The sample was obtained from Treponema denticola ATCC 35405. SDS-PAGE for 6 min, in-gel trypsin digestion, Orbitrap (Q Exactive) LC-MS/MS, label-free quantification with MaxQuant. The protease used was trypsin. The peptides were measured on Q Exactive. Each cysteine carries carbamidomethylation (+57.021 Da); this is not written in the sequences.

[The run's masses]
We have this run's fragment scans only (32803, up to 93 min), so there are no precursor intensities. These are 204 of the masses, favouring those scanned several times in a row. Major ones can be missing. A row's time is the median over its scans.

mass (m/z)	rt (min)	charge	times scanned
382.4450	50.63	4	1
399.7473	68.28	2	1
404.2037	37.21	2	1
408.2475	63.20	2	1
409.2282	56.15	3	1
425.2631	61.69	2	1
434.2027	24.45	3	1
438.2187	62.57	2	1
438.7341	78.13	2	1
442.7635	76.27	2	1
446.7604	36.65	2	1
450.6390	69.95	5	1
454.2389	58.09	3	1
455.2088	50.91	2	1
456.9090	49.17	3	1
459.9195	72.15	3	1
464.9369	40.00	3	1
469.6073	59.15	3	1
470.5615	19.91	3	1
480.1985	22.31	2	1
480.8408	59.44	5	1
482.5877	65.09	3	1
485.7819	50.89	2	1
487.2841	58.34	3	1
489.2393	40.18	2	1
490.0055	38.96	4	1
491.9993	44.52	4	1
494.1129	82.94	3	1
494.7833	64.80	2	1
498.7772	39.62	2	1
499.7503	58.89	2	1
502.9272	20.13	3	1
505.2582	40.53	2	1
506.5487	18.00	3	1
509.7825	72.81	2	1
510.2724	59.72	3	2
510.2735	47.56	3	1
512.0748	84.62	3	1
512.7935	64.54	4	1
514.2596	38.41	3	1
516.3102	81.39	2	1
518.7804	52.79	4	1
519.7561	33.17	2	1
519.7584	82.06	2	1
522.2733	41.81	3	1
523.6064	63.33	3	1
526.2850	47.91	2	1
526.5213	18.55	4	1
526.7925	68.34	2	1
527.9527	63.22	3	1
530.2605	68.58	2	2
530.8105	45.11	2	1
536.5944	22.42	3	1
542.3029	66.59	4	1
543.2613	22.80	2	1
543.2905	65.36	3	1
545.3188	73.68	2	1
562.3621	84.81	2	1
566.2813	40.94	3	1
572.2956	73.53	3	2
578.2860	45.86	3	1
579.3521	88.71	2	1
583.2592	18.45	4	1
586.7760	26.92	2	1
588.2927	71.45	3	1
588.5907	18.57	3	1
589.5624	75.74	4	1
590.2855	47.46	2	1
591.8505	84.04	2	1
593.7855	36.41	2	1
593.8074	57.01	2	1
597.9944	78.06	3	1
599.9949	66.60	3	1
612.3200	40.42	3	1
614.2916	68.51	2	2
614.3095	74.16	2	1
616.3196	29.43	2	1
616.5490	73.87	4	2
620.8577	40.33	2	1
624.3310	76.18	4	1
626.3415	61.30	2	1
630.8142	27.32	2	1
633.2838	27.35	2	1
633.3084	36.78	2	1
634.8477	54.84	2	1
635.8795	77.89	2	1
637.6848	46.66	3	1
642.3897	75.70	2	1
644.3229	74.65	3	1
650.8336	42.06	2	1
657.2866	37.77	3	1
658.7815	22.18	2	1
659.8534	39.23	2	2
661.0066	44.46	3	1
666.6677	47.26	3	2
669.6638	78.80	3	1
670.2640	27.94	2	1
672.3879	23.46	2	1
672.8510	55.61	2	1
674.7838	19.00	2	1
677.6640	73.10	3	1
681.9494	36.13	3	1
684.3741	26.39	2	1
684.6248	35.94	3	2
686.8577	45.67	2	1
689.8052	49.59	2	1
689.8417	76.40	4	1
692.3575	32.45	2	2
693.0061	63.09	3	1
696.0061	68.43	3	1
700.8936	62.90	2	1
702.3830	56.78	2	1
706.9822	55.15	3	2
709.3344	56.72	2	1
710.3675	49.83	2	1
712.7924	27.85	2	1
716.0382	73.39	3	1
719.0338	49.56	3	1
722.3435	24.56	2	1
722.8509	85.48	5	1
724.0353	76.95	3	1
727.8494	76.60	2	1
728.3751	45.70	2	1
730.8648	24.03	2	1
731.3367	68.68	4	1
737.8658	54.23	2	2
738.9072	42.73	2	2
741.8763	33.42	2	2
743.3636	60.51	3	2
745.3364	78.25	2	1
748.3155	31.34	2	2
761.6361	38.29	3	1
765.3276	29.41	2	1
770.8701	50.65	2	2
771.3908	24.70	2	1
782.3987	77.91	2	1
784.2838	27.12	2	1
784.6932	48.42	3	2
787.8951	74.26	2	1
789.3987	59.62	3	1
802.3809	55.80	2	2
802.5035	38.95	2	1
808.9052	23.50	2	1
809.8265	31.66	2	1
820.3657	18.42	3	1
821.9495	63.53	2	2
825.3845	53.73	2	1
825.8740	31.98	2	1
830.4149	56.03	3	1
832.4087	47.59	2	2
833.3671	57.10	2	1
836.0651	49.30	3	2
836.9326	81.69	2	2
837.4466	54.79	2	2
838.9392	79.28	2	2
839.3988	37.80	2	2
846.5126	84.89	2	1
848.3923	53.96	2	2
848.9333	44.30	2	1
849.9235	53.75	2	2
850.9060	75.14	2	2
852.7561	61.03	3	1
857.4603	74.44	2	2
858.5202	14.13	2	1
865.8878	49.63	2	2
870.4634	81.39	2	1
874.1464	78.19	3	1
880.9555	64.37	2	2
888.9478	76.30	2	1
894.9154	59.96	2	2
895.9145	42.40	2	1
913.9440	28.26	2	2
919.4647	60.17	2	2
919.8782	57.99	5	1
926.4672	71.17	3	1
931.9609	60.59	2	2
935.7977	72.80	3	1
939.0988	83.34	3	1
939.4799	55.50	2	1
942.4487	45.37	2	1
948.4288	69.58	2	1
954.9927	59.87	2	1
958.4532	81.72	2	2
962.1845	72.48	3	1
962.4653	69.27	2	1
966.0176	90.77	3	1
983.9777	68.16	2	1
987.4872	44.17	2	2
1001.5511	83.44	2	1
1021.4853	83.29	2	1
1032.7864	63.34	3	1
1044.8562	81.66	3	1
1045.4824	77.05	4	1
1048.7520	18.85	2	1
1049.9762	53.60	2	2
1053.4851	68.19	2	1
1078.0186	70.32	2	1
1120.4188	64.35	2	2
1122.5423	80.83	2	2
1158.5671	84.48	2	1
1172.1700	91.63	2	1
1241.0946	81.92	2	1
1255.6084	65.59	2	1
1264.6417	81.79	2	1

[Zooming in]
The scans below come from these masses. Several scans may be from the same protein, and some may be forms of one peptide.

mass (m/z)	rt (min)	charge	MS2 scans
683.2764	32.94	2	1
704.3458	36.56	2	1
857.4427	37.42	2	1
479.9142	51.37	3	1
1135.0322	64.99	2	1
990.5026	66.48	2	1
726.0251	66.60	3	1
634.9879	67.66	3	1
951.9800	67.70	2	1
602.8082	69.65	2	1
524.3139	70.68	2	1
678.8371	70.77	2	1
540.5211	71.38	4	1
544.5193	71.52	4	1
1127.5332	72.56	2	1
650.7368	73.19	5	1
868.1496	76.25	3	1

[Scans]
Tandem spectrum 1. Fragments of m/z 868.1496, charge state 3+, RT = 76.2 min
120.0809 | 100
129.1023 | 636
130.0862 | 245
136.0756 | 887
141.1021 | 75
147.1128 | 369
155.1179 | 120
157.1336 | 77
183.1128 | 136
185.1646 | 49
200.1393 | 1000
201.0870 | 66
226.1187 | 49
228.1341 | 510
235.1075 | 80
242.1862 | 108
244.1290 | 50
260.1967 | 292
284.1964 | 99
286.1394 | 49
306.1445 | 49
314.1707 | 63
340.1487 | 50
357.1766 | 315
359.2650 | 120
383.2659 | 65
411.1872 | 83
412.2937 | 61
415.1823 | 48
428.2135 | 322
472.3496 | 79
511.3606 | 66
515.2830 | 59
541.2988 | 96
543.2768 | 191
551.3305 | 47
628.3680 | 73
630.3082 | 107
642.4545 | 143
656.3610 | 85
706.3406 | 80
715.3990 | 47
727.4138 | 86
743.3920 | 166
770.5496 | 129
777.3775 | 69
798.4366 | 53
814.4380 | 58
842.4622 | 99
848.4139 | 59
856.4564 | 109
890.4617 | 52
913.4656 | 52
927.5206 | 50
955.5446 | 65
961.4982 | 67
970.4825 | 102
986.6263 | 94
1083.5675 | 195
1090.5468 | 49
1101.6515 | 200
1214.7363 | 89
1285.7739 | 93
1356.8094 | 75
Marked peaks:
y1-18	129.1023
y1-17	130.0862
imm Y	136.0756
y1	147.1128
a2	200.1393
internal EA	201.0870
b2	228.1341
internal YA	235.1075
y2-18	242.1862
internal DK	244.1290
y2	260.1967
internal GLI	284.1964
internal DGL	286.1394
internal YAA	306.1445
internal IEA	314.1707
b3-17	340.1487
b3	357.1766
y3	359.2650
internal GLIV	383.2659
b4-17	411.1872
internal KGLI	412.2937
internal EDGL	415.1823
b4	428.2135
y4	472.3496
b5	541.2988
y10^2	551.3305
y6	642.4545
y7	770.5496
b7	798.4366
b8	913.4656
b9	970.4825
y9	986.6263
b10	1083.5675
y10	1101.6515
y11	1214.7363
y12	1285.7739
y13	1356.8094
Assignment: NIEALKEDGLYAAIDTDKGLIVLK
ID confidence: confident, 99%

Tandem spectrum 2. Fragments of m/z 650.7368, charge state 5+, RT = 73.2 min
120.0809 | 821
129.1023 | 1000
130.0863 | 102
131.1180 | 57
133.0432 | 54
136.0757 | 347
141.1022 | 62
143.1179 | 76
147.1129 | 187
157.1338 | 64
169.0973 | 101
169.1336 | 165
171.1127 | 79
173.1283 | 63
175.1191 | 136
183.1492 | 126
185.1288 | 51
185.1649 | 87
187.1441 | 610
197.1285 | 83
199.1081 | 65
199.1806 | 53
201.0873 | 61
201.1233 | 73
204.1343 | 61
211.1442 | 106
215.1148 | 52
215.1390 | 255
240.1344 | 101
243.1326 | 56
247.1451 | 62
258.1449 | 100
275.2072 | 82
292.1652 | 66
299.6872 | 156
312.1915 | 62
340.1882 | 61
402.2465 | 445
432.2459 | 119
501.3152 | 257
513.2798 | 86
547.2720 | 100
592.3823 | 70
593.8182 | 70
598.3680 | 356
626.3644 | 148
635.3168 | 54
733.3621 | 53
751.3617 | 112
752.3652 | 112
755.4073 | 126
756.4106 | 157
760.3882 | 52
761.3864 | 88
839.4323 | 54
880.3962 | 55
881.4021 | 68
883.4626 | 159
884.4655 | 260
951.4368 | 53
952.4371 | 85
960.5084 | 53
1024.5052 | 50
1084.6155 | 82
Marked peaks:
imm F	120.0809
imm Y	136.0757
y1	175.1191
y2-17	215.1148
internal GSL-18	240.1344
internal GSL	258.1449
b2	292.1652
y6^2	299.6872
internal PLE	340.1882
y4	402.2465
y5	501.3152
y6	598.3680
y10	1084.6155
Assignment: YKGSLLENGKVFDDSDMHKPLEFPVGLGR picked at isotope +1
ID confidence: possible, 55%

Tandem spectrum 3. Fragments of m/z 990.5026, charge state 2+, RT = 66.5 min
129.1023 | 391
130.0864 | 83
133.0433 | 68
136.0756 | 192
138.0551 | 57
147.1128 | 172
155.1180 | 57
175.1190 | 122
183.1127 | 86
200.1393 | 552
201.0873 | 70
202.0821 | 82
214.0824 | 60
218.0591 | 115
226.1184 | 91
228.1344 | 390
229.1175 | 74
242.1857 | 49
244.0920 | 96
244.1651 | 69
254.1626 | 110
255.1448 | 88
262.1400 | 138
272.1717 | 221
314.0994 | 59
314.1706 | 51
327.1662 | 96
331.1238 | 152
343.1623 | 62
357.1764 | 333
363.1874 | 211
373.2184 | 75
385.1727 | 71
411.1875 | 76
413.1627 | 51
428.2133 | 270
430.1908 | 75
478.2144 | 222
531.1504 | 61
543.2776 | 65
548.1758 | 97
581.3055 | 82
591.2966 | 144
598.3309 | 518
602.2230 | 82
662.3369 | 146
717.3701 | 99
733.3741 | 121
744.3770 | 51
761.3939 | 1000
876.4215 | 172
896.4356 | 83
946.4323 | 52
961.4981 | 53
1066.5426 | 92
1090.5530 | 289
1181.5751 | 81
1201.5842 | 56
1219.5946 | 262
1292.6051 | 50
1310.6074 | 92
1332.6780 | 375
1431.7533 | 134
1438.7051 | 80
Marked peaks:
y1-18	129.1023
y1-17	130.0864
imm Y	136.0756
y1	147.1128
a2	200.1393
b2	228.1344
y2	262.1400
internal IEA	314.1706
b3	357.1764
y3	363.1874
b4-17	411.1875
b4	428.2133
internal KEDG	430.1908
y4	478.2144
y5	591.2966
y6	662.3369
y7	733.3741
y8	896.4356
y10	1066.5426
y11	1181.5751
y12-18	1292.6051
y12	1310.6074
y13	1438.7051
Assignment: NIEALKEDGLYAAIDTDK picked at isotope +1
ID confidence: confident, 99%

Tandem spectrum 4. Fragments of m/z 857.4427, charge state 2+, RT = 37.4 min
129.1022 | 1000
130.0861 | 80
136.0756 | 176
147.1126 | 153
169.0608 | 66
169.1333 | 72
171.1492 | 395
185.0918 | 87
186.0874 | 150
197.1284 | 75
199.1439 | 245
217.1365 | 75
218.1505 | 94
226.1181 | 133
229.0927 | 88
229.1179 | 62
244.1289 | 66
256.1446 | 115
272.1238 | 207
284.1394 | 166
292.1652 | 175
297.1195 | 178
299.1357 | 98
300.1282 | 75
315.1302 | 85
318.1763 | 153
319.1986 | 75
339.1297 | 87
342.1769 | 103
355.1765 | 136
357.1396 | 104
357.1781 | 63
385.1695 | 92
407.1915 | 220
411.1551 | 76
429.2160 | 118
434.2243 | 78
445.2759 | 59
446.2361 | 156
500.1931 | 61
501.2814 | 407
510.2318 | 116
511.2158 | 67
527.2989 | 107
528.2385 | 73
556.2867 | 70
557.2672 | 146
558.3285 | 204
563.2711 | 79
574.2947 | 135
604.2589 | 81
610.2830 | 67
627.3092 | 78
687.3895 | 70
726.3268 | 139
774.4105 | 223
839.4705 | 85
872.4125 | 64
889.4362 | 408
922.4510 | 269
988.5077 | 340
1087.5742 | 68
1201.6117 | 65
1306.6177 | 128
Marked peaks:
y1-18	129.1022
y1-17	130.0861
y1	147.1126
a2	171.1492
b2	199.1439
y2-17	244.1289
internal EGQ-18	297.1195
internal GQN	300.1282
internal EGQ	315.1302
y3	318.1763
internal QNV	342.1769
y4	446.2361
y5-17	557.2672
y5	574.2947
b6-17	610.2830
b6	627.3092
y7	774.4105
y8-17	872.4125
y8	889.4362
y9	988.5077
y10	1087.5742
y11	1201.6117
Assignment: VVEGQNVVDSIQQGNK
ID confidence: confident, 99%

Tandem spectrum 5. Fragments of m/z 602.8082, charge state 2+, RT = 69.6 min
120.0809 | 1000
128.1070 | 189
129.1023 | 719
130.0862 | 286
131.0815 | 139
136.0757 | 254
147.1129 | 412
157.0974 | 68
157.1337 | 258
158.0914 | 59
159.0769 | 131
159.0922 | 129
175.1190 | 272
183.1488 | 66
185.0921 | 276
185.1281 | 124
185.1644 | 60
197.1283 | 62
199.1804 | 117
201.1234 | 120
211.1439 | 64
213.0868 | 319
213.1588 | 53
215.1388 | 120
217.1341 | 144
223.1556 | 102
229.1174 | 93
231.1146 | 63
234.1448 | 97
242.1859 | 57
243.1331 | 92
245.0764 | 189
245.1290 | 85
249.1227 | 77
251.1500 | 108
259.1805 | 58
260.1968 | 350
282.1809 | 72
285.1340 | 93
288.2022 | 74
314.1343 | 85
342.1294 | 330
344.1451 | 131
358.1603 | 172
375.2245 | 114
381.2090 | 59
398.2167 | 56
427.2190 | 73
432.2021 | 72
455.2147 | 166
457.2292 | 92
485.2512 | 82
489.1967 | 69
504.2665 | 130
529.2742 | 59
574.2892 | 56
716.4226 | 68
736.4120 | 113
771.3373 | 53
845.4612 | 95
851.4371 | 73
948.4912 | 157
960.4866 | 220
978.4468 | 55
Marked peaks:
imm F	120.0809
y1-18	129.1023
y1-17	130.0862
y1	147.1129
a2	217.1341
y2-18	242.1859
b2	245.1290
y2	260.1968
internal PDE	342.1294
internal VED	344.1451
internal DEI	358.1603
y3	375.2245
internal PDEI	455.2147
internal DEIV	457.2292
b4	489.1967
y4	504.2665
y9^2	529.2742
y6	716.4226
y7	845.4612
y8	960.4866
Assignment: FPDEIVEDLK
ID confidence: confident, 99%

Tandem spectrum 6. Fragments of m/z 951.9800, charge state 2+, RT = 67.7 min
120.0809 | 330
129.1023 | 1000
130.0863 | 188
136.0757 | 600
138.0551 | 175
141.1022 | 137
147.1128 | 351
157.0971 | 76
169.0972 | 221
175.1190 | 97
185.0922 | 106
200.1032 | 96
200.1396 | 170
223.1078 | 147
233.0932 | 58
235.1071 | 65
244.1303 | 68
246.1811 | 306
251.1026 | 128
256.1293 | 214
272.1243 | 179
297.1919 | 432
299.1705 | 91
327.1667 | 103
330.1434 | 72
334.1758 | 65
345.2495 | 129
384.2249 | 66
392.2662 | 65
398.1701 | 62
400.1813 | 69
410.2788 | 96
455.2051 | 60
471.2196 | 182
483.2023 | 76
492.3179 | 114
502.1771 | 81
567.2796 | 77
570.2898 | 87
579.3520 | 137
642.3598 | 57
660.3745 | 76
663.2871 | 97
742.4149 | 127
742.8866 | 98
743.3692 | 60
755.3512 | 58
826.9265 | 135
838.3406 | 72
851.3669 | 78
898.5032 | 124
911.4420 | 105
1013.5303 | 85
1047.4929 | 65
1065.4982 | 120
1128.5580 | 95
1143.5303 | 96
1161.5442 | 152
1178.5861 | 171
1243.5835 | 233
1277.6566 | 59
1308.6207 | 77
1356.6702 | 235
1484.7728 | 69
Marked peaks:
imm F	120.0809
y1-18	129.1023
y1-17	130.0863
imm Y	136.0757
internal PA-28	141.1022
y1	147.1128
internal GV	157.0971
internal PA	169.0972
internal SP	185.0922
internal AK	200.1396
a2	223.1078
b2-18	233.0932
internal SF	235.1071
y2	246.1811
b2	251.1026
internal SPA	256.1293
internal DGV	272.1243
internal PAK	297.1919
b3-18	330.1434
internal SFV	334.1758
y3	345.2495
internal SPAK	384.2249
internal YSF	398.1701
internal PAKL	410.2788
y4	492.3179
y5	579.3520
b6-18	642.3598
b6	660.3745
y6	742.4149
y13^2	742.8866
y15^2	826.9265
y8	898.5032
y9	1013.5303
y10	1128.5580
b11-18	1143.5303
b11	1161.5442
y11	1243.5835
y12	1356.6702
y13	1484.7728
Assignment: YSPAKLDDDGVYSFVVK
ID confidence: confident, 99%

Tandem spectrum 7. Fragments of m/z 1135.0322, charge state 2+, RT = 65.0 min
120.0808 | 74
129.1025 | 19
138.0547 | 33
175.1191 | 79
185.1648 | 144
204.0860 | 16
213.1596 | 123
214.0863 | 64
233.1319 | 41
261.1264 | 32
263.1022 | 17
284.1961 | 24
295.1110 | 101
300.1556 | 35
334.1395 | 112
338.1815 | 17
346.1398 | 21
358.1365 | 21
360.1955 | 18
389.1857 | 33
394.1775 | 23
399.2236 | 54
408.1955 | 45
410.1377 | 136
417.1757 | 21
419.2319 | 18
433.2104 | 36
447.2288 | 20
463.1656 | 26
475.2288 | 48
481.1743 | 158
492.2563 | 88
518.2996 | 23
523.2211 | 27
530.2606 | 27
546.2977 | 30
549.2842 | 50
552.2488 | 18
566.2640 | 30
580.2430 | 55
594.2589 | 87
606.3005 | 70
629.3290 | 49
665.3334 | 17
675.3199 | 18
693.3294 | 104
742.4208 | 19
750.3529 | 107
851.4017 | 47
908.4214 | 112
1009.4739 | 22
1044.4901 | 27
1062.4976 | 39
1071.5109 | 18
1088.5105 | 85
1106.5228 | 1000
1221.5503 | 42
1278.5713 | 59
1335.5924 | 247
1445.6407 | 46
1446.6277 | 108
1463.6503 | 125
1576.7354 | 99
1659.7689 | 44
Marked peaks:
imm F	120.0808
y1	175.1191
a2	185.1648
b2	213.1596
internal M[+15.9949]I-28	233.1319
internal M[+15.9949]I	261.1264
internal DF	263.1022
b3	284.1961
internal FM[+15.9949]	295.1110
internal IAD	300.1556
internal ADF	334.1395
y2	338.1815
internal QGGD	358.1365
internal M[+15.9949]IQ	389.1857
b4	399.2236
internal FM[+15.9949]I	408.1955
internal DFM[+15.9949]	410.1377
y4-17	475.2288
internal ADFM[+15.9949]	481.1743
y4	492.2563
a5	518.2996
internal DFM[+15.9949]I	523.2211
b5	546.2977
y6	606.3005
b6-64	629.3290
a6	665.3334
b6-18	675.3199
b6	693.3294
y8	750.3529
y9	851.4017
y10	908.4214
y11	1009.4739
y12-18	1088.5105
y12	1106.5228
y13	1221.5503
y14	1278.5713
y15	1335.5924
y16-18	1445.6407
y16-17	1446.6277
y16	1463.6503
b16	1576.7354
y18-64	1659.7689
Assignment: VIADFM[+15.9949]IQGGDPTGTGSGGPGYR
ID confidence: confident, 99%

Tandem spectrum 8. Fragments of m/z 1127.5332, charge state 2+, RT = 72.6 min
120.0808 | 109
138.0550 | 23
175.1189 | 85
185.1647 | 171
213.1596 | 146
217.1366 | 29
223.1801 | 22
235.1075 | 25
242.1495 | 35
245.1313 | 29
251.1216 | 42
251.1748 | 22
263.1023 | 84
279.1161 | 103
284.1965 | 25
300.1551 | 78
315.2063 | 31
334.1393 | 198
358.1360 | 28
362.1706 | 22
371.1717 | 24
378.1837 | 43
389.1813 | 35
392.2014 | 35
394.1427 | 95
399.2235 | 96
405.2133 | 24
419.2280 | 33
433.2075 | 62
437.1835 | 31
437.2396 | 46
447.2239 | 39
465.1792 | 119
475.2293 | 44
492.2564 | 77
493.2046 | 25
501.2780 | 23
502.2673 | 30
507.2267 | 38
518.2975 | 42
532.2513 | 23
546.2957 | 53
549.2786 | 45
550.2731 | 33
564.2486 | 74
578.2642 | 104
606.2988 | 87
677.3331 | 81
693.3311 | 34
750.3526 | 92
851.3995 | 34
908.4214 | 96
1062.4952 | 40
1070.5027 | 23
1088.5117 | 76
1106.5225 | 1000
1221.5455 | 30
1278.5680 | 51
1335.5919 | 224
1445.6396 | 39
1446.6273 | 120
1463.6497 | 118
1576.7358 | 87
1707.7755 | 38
Marked peaks:
imm F	120.0808
y1	175.1189
a2	185.1647
b2	213.1596
internal MI-28	217.1366
internal DF-28	235.1075
internal IQ	242.1495
internal MI	245.1313
internal FM-28	251.1216
internal DF	263.1023
internal FM	279.1161
b3	284.1965
internal IAD	300.1551
internal ADF	334.1393
internal QGGD	358.1360
internal FMI	392.2014
internal DFM	394.1427
b4	399.2235
internal IADF	447.2239
internal ADFM	465.1792
y4-17	475.2293
y4	492.2564
internal DFMI	507.2267
a5	518.2975
y5-17	532.2513
b5	546.2957
y5	549.2786
y6	606.2988
b6	677.3331
y7	693.3311
y8	750.3526
y9	851.3995
y10	908.4214
y12-18	1088.5117
y12	1106.5225
y13	1221.5455
y14	1278.5680
y15	1335.5919
y16-18	1445.6396
y16-17	1446.6273
y16	1463.6497
y17	1576.7358
y18	1707.7755
Assignment: VIADFMIQGGDPTGTGSGGPGYR picked at isotope +1
ID confidence: confident, 99%

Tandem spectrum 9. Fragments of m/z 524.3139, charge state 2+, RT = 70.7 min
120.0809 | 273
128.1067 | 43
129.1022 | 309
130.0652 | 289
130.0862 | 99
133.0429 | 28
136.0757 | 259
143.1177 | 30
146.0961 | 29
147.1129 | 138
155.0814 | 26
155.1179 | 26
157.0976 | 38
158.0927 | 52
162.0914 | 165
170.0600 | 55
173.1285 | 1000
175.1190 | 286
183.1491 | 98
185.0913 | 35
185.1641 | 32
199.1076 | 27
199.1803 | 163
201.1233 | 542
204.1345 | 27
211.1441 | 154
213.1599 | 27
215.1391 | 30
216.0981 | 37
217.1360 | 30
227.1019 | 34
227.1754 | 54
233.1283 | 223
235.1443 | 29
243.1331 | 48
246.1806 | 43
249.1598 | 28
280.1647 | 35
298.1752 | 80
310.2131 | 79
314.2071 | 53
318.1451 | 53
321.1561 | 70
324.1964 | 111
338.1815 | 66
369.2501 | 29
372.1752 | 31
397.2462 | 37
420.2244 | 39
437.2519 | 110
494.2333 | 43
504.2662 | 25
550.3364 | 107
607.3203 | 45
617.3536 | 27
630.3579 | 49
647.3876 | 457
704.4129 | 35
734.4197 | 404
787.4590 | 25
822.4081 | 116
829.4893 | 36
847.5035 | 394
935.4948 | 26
Marked peaks:
imm Y	136.0757
internal SP-28	157.0976
y1-17	158.0927
a2	173.1285
y1	175.1190
internal PL-28	183.1491
internal SP	185.0913
internal LV-28	185.1641
internal LL-28	199.1803
b2	201.1233
internal PL	211.1441
internal LV	213.1599
internal LL	227.1754
internal LSP-18	280.1647
internal LSP	298.1752
internal PLV	310.2131
b3	314.2071
y2-17	321.1561
y5^2	324.1964
y2	338.1815
internal SPLV	397.2462
y3-17	420.2244
y3	437.2519
y4	550.3364
y5-17	630.3579
y5	647.3876
y6	734.4197
y7-18	829.4893
y7	847.5035
Assignment: SLLSPLVYR
ID confidence: confident, 99%

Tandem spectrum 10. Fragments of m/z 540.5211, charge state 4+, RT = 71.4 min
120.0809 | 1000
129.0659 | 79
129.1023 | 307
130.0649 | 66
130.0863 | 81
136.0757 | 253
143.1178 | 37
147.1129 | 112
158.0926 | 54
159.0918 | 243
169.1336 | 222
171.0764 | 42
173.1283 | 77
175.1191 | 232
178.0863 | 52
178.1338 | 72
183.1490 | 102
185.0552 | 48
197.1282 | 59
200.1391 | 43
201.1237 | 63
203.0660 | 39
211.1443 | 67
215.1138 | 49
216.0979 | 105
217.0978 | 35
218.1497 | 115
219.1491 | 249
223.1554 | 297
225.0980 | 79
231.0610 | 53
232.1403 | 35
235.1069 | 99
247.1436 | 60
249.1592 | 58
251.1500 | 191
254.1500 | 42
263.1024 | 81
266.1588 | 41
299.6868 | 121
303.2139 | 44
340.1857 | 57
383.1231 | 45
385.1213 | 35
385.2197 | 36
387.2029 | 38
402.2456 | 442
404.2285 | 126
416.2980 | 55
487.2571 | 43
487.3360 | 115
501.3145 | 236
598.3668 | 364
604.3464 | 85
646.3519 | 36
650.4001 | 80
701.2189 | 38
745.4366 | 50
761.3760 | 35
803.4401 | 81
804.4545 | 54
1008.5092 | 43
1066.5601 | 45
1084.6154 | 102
Marked peaks:
imm F	120.0809
y1-17	158.0926
internal PV-28	169.1336
y1	175.1191
internal PL-28	183.1490
internal DS-18	185.0552
internal PV	197.1282
internal DS	203.0660
internal PL	211.1443
y2-17	215.1138
a2	219.1491
internal DD	231.0610
y2	232.1403
internal FD-28	235.1069
b2	247.1436
internal PVG	254.1500
internal FD	263.1024
internal HK	266.1588
y6^2	299.6868
internal PLE	340.1857
y4-17	385.2197
y4	402.2456
internal PLEF	487.2571
y5	501.3145
y6	598.3668
y7	745.4366
y10	1084.6154
Assignment: VFDDSDMHKPLEFPVGLGR
ID confidence: probable, 90%

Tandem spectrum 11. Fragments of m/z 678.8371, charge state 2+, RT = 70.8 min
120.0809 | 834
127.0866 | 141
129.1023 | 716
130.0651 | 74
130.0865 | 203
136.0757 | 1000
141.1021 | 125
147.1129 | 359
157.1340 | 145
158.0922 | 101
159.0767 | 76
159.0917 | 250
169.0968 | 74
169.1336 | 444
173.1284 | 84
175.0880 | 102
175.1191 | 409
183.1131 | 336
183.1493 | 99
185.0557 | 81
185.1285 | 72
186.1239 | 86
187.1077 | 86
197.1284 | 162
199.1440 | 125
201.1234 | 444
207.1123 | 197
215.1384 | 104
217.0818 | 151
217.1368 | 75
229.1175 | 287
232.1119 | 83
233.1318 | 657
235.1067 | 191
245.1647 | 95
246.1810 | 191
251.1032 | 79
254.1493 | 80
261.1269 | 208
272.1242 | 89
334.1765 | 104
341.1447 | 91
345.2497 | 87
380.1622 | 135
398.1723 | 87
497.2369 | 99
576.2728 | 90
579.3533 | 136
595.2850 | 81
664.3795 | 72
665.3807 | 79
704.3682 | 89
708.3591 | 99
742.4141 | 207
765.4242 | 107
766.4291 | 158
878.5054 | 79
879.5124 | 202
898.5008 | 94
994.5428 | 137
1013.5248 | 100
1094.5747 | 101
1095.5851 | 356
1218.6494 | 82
Compared with scan 6, this peptide measures about 546.29 Da lighter. The peaks in common include scan 6's y1, y2, y3, y5, y6, y8 and y9.
Marked peaks:
imm F	120.0809
y1-18	129.1023
y1-17	130.0865
imm Y	136.0757
y1	147.1129
a2	201.1234
b2	229.1175
y2	246.1810
internal DGV	272.1242
internal SFV	334.1765
y3	345.2497
internal YSF-18	380.1622
internal YSF	398.1723
internal VYSF	497.2369
y5	579.3533
y6	742.4141
y8	898.5008
y9	1013.5248
Assignment: LDDDGVYSFVVK
ID confidence: confident, 99%

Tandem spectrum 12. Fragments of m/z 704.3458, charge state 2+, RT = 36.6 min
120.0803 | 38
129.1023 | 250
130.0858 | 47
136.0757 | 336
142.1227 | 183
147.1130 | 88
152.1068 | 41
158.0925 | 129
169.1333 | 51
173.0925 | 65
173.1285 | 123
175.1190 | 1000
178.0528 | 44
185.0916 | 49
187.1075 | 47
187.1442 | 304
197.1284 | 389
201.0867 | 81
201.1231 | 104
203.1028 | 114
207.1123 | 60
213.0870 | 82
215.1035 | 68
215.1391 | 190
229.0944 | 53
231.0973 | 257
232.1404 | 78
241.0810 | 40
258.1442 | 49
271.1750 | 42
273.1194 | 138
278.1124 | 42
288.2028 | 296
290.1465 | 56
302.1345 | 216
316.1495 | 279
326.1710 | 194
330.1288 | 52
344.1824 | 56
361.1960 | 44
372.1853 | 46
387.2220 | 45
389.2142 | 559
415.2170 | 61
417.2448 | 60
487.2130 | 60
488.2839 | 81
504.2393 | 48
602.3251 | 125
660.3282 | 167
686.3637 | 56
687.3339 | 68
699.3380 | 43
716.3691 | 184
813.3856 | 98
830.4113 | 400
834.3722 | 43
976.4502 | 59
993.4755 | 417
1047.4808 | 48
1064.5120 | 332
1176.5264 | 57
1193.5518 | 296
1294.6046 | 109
Marked peaks:
imm Y	136.0757
y1-17	158.0925
internal EA-28	173.0925
y1	175.1190
a2	187.1442
b2-18	197.1284
internal EA	201.0867
internal TE-28	203.1028
internal TE-18	213.0870
b2	215.1391
internal NN	229.0944
internal TE	231.0973
y2-17	271.1750
internal YN	278.1124
y2	288.2028
internal TEA	302.1345
b3-18	326.1710
b3	344.1824
a4	387.2220
b4	415.2170
y3	417.2448
y4	488.2839
y5	602.3251
y6-17	699.3380
y6	716.3691
y7-17	813.3856
y7	830.4113
y8-17	976.4502
y8	993.4755
y9-17	1047.4808
y9	1064.5120
y10-17	1176.5264
y10	1193.5518
y11	1294.6046
Assignment: ITEAYNNNAELR
ID confidence: confident, 99%

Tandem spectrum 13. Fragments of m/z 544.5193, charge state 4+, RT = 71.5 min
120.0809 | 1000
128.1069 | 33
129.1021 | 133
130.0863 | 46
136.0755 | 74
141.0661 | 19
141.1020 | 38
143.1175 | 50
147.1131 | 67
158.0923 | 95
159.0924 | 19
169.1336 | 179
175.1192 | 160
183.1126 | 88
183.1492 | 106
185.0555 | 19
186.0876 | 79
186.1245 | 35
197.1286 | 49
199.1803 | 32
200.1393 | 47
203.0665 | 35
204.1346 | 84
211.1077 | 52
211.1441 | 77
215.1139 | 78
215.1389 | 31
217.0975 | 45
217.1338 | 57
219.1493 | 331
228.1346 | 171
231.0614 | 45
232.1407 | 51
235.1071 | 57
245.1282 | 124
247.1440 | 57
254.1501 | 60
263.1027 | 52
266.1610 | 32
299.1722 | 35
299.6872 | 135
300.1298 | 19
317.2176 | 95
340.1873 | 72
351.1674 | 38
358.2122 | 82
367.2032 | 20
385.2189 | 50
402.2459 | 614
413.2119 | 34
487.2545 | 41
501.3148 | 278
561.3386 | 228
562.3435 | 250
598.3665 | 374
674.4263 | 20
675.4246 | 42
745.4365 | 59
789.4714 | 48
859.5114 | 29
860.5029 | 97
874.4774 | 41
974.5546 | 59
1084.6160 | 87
Compared with scan 10, the neutral mass is about 15.99 Da heavier. Recurring here: that scan's y1, y2, y4, y5, y6, y6^2, y7 and y10.
Marked peaks:
imm F	120.0809
y1-17	158.0923
internal PV-28	169.1336
y1	175.1192
internal PL-28	183.1492
internal DS-18	185.0555
internal PV	197.1286
internal DS	203.0665
internal PL	211.1441
y2-17	215.1139
internal FP-28	217.1338
a2	219.1493
internal GLG	228.1346
internal DD	231.0614
y2	232.1407
internal FD-28	235.1071
internal FP	245.1282
b2	247.1440
internal PVG	254.1501
internal FD	263.1027
internal HK	266.1610
y6^2	299.6872
internal PLE	340.1873
y4-17	385.2189
y4	402.2459
internal PLEF	487.2545
y5	501.3148
y6	598.3665
y7	745.4365
y8	874.4774
y10	1084.6160
Assignment: VFDDSDM[+15.9949]HKPLEFPVGLGR
ID confidence: confident, 99%

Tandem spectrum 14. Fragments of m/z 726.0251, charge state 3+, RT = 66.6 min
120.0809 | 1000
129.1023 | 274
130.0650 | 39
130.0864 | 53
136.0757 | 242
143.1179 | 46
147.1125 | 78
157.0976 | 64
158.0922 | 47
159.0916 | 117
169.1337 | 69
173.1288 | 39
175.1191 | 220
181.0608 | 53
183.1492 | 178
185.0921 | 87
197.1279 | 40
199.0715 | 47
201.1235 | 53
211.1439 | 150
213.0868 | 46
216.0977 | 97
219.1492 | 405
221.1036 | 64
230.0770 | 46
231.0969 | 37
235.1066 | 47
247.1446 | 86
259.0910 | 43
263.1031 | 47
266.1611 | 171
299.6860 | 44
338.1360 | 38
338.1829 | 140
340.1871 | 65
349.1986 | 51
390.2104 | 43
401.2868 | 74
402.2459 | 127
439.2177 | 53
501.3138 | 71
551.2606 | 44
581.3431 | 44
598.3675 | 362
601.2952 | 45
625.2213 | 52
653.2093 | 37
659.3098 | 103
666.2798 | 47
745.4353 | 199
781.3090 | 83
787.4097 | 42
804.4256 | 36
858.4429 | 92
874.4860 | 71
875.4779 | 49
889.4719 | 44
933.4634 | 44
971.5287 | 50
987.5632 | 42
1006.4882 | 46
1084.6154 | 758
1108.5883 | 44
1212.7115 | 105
Marked peaks:
imm F	120.0809
internal VG-28	129.1023
internal VG	157.0976
y1-17	158.0922
internal PV-28	169.1337
y1	175.1191
internal PL-28	183.1492
internal PV	197.1279
internal PL	211.1439
a2	219.1492
internal FD-28	235.1066
b2	247.1446
internal FD	263.1031
internal HK	266.1611
y6^2	299.6860
internal PLE	340.1871
y4	402.2459
y5	501.3138
y6-17	581.3431
y6	598.3675
y7	745.4353
y8	874.4860
y9	987.5632
y10	1084.6154
y11	1212.7115
Assignment: VFDDSDM[+15.9949]HKPLEFPVGLGR picked at isotope +1
ID confidence: probable, 95%

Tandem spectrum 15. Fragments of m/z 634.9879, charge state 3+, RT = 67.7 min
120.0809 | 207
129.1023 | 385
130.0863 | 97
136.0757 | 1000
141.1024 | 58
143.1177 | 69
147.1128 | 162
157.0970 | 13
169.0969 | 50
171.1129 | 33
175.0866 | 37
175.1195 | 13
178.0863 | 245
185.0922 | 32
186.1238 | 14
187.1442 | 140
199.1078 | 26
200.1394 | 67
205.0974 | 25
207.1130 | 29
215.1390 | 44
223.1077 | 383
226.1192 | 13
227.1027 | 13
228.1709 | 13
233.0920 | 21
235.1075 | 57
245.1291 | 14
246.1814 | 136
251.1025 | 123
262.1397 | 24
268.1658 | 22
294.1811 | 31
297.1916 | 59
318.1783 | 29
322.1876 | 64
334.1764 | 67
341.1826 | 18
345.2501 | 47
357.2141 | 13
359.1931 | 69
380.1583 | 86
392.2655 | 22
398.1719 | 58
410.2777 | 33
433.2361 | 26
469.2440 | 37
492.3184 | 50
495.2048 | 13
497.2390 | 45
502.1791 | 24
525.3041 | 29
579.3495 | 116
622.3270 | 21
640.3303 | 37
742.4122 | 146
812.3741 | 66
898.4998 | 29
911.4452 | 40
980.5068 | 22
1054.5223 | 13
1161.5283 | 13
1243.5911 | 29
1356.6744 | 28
The same neutral mass as scan 6, at another charge and at about the same time. Shared peaks include scan 6's y2, y3, y4, y5, y6, y8, y11 and y12.
Marked peaks:
imm F	120.0809
y1-18	129.1023
y1-17	130.0863
imm Y	136.0757
internal PA-28	141.1024
y1	147.1128
internal GV	157.0970
internal PA	169.0969
internal SP	185.0922
internal AK	200.1394
internal SF-28	207.1130
a2	223.1077
y2-18	228.1709
b2-18	233.0920
internal SF	235.1075
y2	246.1814
b2	251.1025
internal PAK	297.1916
internal SFV	334.1764
y3	345.2501
internal KLD	357.2141
internal YSF-18	380.1583
internal YSF	398.1719
internal PAKL	410.2777
y4	492.3184
internal VYSF	497.2390
internal PAKLD	525.3041
y5	579.3495
internal PAKLDD	640.3303
y6	742.4122
y8	898.4998
y11	1243.5911
y12	1356.6744
Assignment: YSPAKLDDDGVYSFVVK
ID confidence: confident, 99%

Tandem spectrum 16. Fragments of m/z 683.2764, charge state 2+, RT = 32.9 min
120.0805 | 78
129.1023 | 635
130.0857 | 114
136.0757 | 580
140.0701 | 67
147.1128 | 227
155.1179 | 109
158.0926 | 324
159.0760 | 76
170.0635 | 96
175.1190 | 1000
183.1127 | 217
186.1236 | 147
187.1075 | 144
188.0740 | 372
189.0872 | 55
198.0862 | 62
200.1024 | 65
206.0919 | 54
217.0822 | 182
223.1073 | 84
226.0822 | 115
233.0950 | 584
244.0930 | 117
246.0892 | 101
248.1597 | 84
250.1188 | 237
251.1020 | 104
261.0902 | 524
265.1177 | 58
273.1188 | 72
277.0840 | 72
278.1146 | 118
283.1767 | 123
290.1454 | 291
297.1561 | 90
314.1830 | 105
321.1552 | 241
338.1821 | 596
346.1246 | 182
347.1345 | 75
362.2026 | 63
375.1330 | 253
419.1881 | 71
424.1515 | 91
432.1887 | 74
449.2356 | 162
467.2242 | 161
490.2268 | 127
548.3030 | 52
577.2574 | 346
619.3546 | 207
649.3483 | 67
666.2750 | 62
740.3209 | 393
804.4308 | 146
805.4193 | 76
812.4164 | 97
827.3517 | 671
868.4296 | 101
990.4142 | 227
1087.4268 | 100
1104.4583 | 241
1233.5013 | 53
Marked peaks:
imm Y	136.0757
y1-17	158.0926
internal SA	159.0760
y1	175.1190
internal YS-28	223.1073
internal EN-18	226.0822
a2	233.0950
internal EN	244.0930
internal NY-28	250.1188
internal YS	251.1020
b2	261.0902
y2-17	273.1188
internal NY	278.1146
y2	290.1454
a3	347.1345
b3	375.1330
y3	419.1881
y4	490.2268
y5	577.2574
y6	740.3209
y7	827.3517
y8	990.4142
y9-17	1087.4268
y9	1104.4583
y10	1233.5013
Assignment: MENYSYSAEDR picked at isotope +1
ID confidence: confident, 99%

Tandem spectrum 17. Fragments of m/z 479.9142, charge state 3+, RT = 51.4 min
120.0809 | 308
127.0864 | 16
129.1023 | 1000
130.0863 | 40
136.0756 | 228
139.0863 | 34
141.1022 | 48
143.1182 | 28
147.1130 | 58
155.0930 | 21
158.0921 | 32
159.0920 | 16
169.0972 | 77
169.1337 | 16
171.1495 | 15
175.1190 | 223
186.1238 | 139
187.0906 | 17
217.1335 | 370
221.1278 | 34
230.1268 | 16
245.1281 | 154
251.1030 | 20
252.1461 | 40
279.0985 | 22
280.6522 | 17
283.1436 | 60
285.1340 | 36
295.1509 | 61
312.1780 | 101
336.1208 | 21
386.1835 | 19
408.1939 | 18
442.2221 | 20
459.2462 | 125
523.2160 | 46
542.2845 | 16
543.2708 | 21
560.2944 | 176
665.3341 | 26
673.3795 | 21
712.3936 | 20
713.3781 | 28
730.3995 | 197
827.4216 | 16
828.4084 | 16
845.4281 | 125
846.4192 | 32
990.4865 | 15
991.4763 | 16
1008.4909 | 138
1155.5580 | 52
Marked peaks:
imm F	120.0809
imm Y	136.0756
y1-17	158.0921
b2-17	169.0972
y1	175.1190
b2	186.1238
internal PF-28	217.1335
y3^2	230.1268
internal PF	245.1281
internal YD-28	251.1030
internal YD	279.0985
y4^2	280.6522
internal FH	285.1340
y2-17	295.1509
y2	312.1780
internal YDG	336.1208
internal TFH	386.1835
internal PFY	408.1939
y3-17	442.2221
y3	459.2462
internal PFYD	523.2160
y4-18	542.2845
y4-17	543.2708
y4	560.2944
y5	673.3795
y6-18	712.3936
y6-17	713.3781
y6	730.3995
y7-18	827.4216
y7	845.4281
y8-18	990.4865
y8	1008.4909
y9	1155.5580
Assignment: GKPFYDGLTFHR
ID confidence: confident, 98%

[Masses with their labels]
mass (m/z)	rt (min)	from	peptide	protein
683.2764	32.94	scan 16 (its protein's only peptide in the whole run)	MENYSYSAEDR picked at isotope +1	CDP-alcohol phosphatidyltransferase family protein (Q73RR4) (rests on one peptide)
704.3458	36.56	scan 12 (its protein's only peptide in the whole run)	ITEAYNNNAELR	Membrane protein, putative (Q73MJ6) (rests on one peptide)
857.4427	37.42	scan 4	VVEGQNVVDSIQQGNK	peptidylprolyl isomerase (Q73JM6)
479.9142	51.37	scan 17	GKPFYDGLTFHR	peptidylprolyl isomerase (Q73JM6)
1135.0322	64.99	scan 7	VIADFM[+15.9949]IQGGDPTGTGSGGPGYR	peptidylprolyl isomerase (Q73JM6)
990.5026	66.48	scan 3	NIEALKEDGLYAAIDTDK picked at isotope +1	peptidylprolyl isomerase (Q73JM6)
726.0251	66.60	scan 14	VFDDSDM[+15.9949]HKPLEFPVGLGR picked at isotope +1	peptidylprolyl isomerase (Q73JM6)
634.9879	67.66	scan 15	YSPAKLDDDGVYSFVVK	peptidylprolyl isomerase (Q73JM6)
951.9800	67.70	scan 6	YSPAKLDDDGVYSFVVK	peptidylprolyl isomerase (Q73JM6)
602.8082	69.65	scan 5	FPDEIVEDLK	peptidylprolyl isomerase (Q73JM6)
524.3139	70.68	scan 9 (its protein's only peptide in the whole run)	SLLSPLVYR	CDP-alcohol phosphatidyltransferase family protein (Q73RR4) (rests on one peptide)
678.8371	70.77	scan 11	LDDDGVYSFVVK	peptidylprolyl isomerase (Q73JM6)
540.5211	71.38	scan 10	VFDDSDMHKPLEFPVGLGR	peptidylprolyl isomerase (Q73JM6)
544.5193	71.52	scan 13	VFDDSDM[+15.9949]HKPLEFPVGLGR	peptidylprolyl isomerase (Q73JM6)
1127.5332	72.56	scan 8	VIADFMIQGGDPTGTGSGGPGYR picked at isotope +1	peptidylprolyl isomerase (Q73JM6)
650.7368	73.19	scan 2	YKGSLLENGKVFDDSDMHKPLEFPVGLGR picked at isotope +1 (uncertain)	peptidylprolyl isomerase (Q73JM6), if the peptide is right
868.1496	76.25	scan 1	NIEALKEDGLYAAIDTDKGLIVLK	peptidylprolyl isomerase (Q73JM6)

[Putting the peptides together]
- Scans 1, 3, 4, 5, 6, 7, 8, 10, 11, 13, 14, 15 and 17: 9 peptides of peptidylprolyl isomerase (TDE_2391, Q73JM6). These scans cover residues 6-29, 55-99, 140-155, 208-224 and 251-269 of its 322 residues. Scan 2 may belong here too.
- Scans 9 and 16: 2 peptides of CDP-alcohol phosphatidyltransferase family protein (TDE_0021, Q73RR4). These scans cover residues 1-20 of its 333 residues.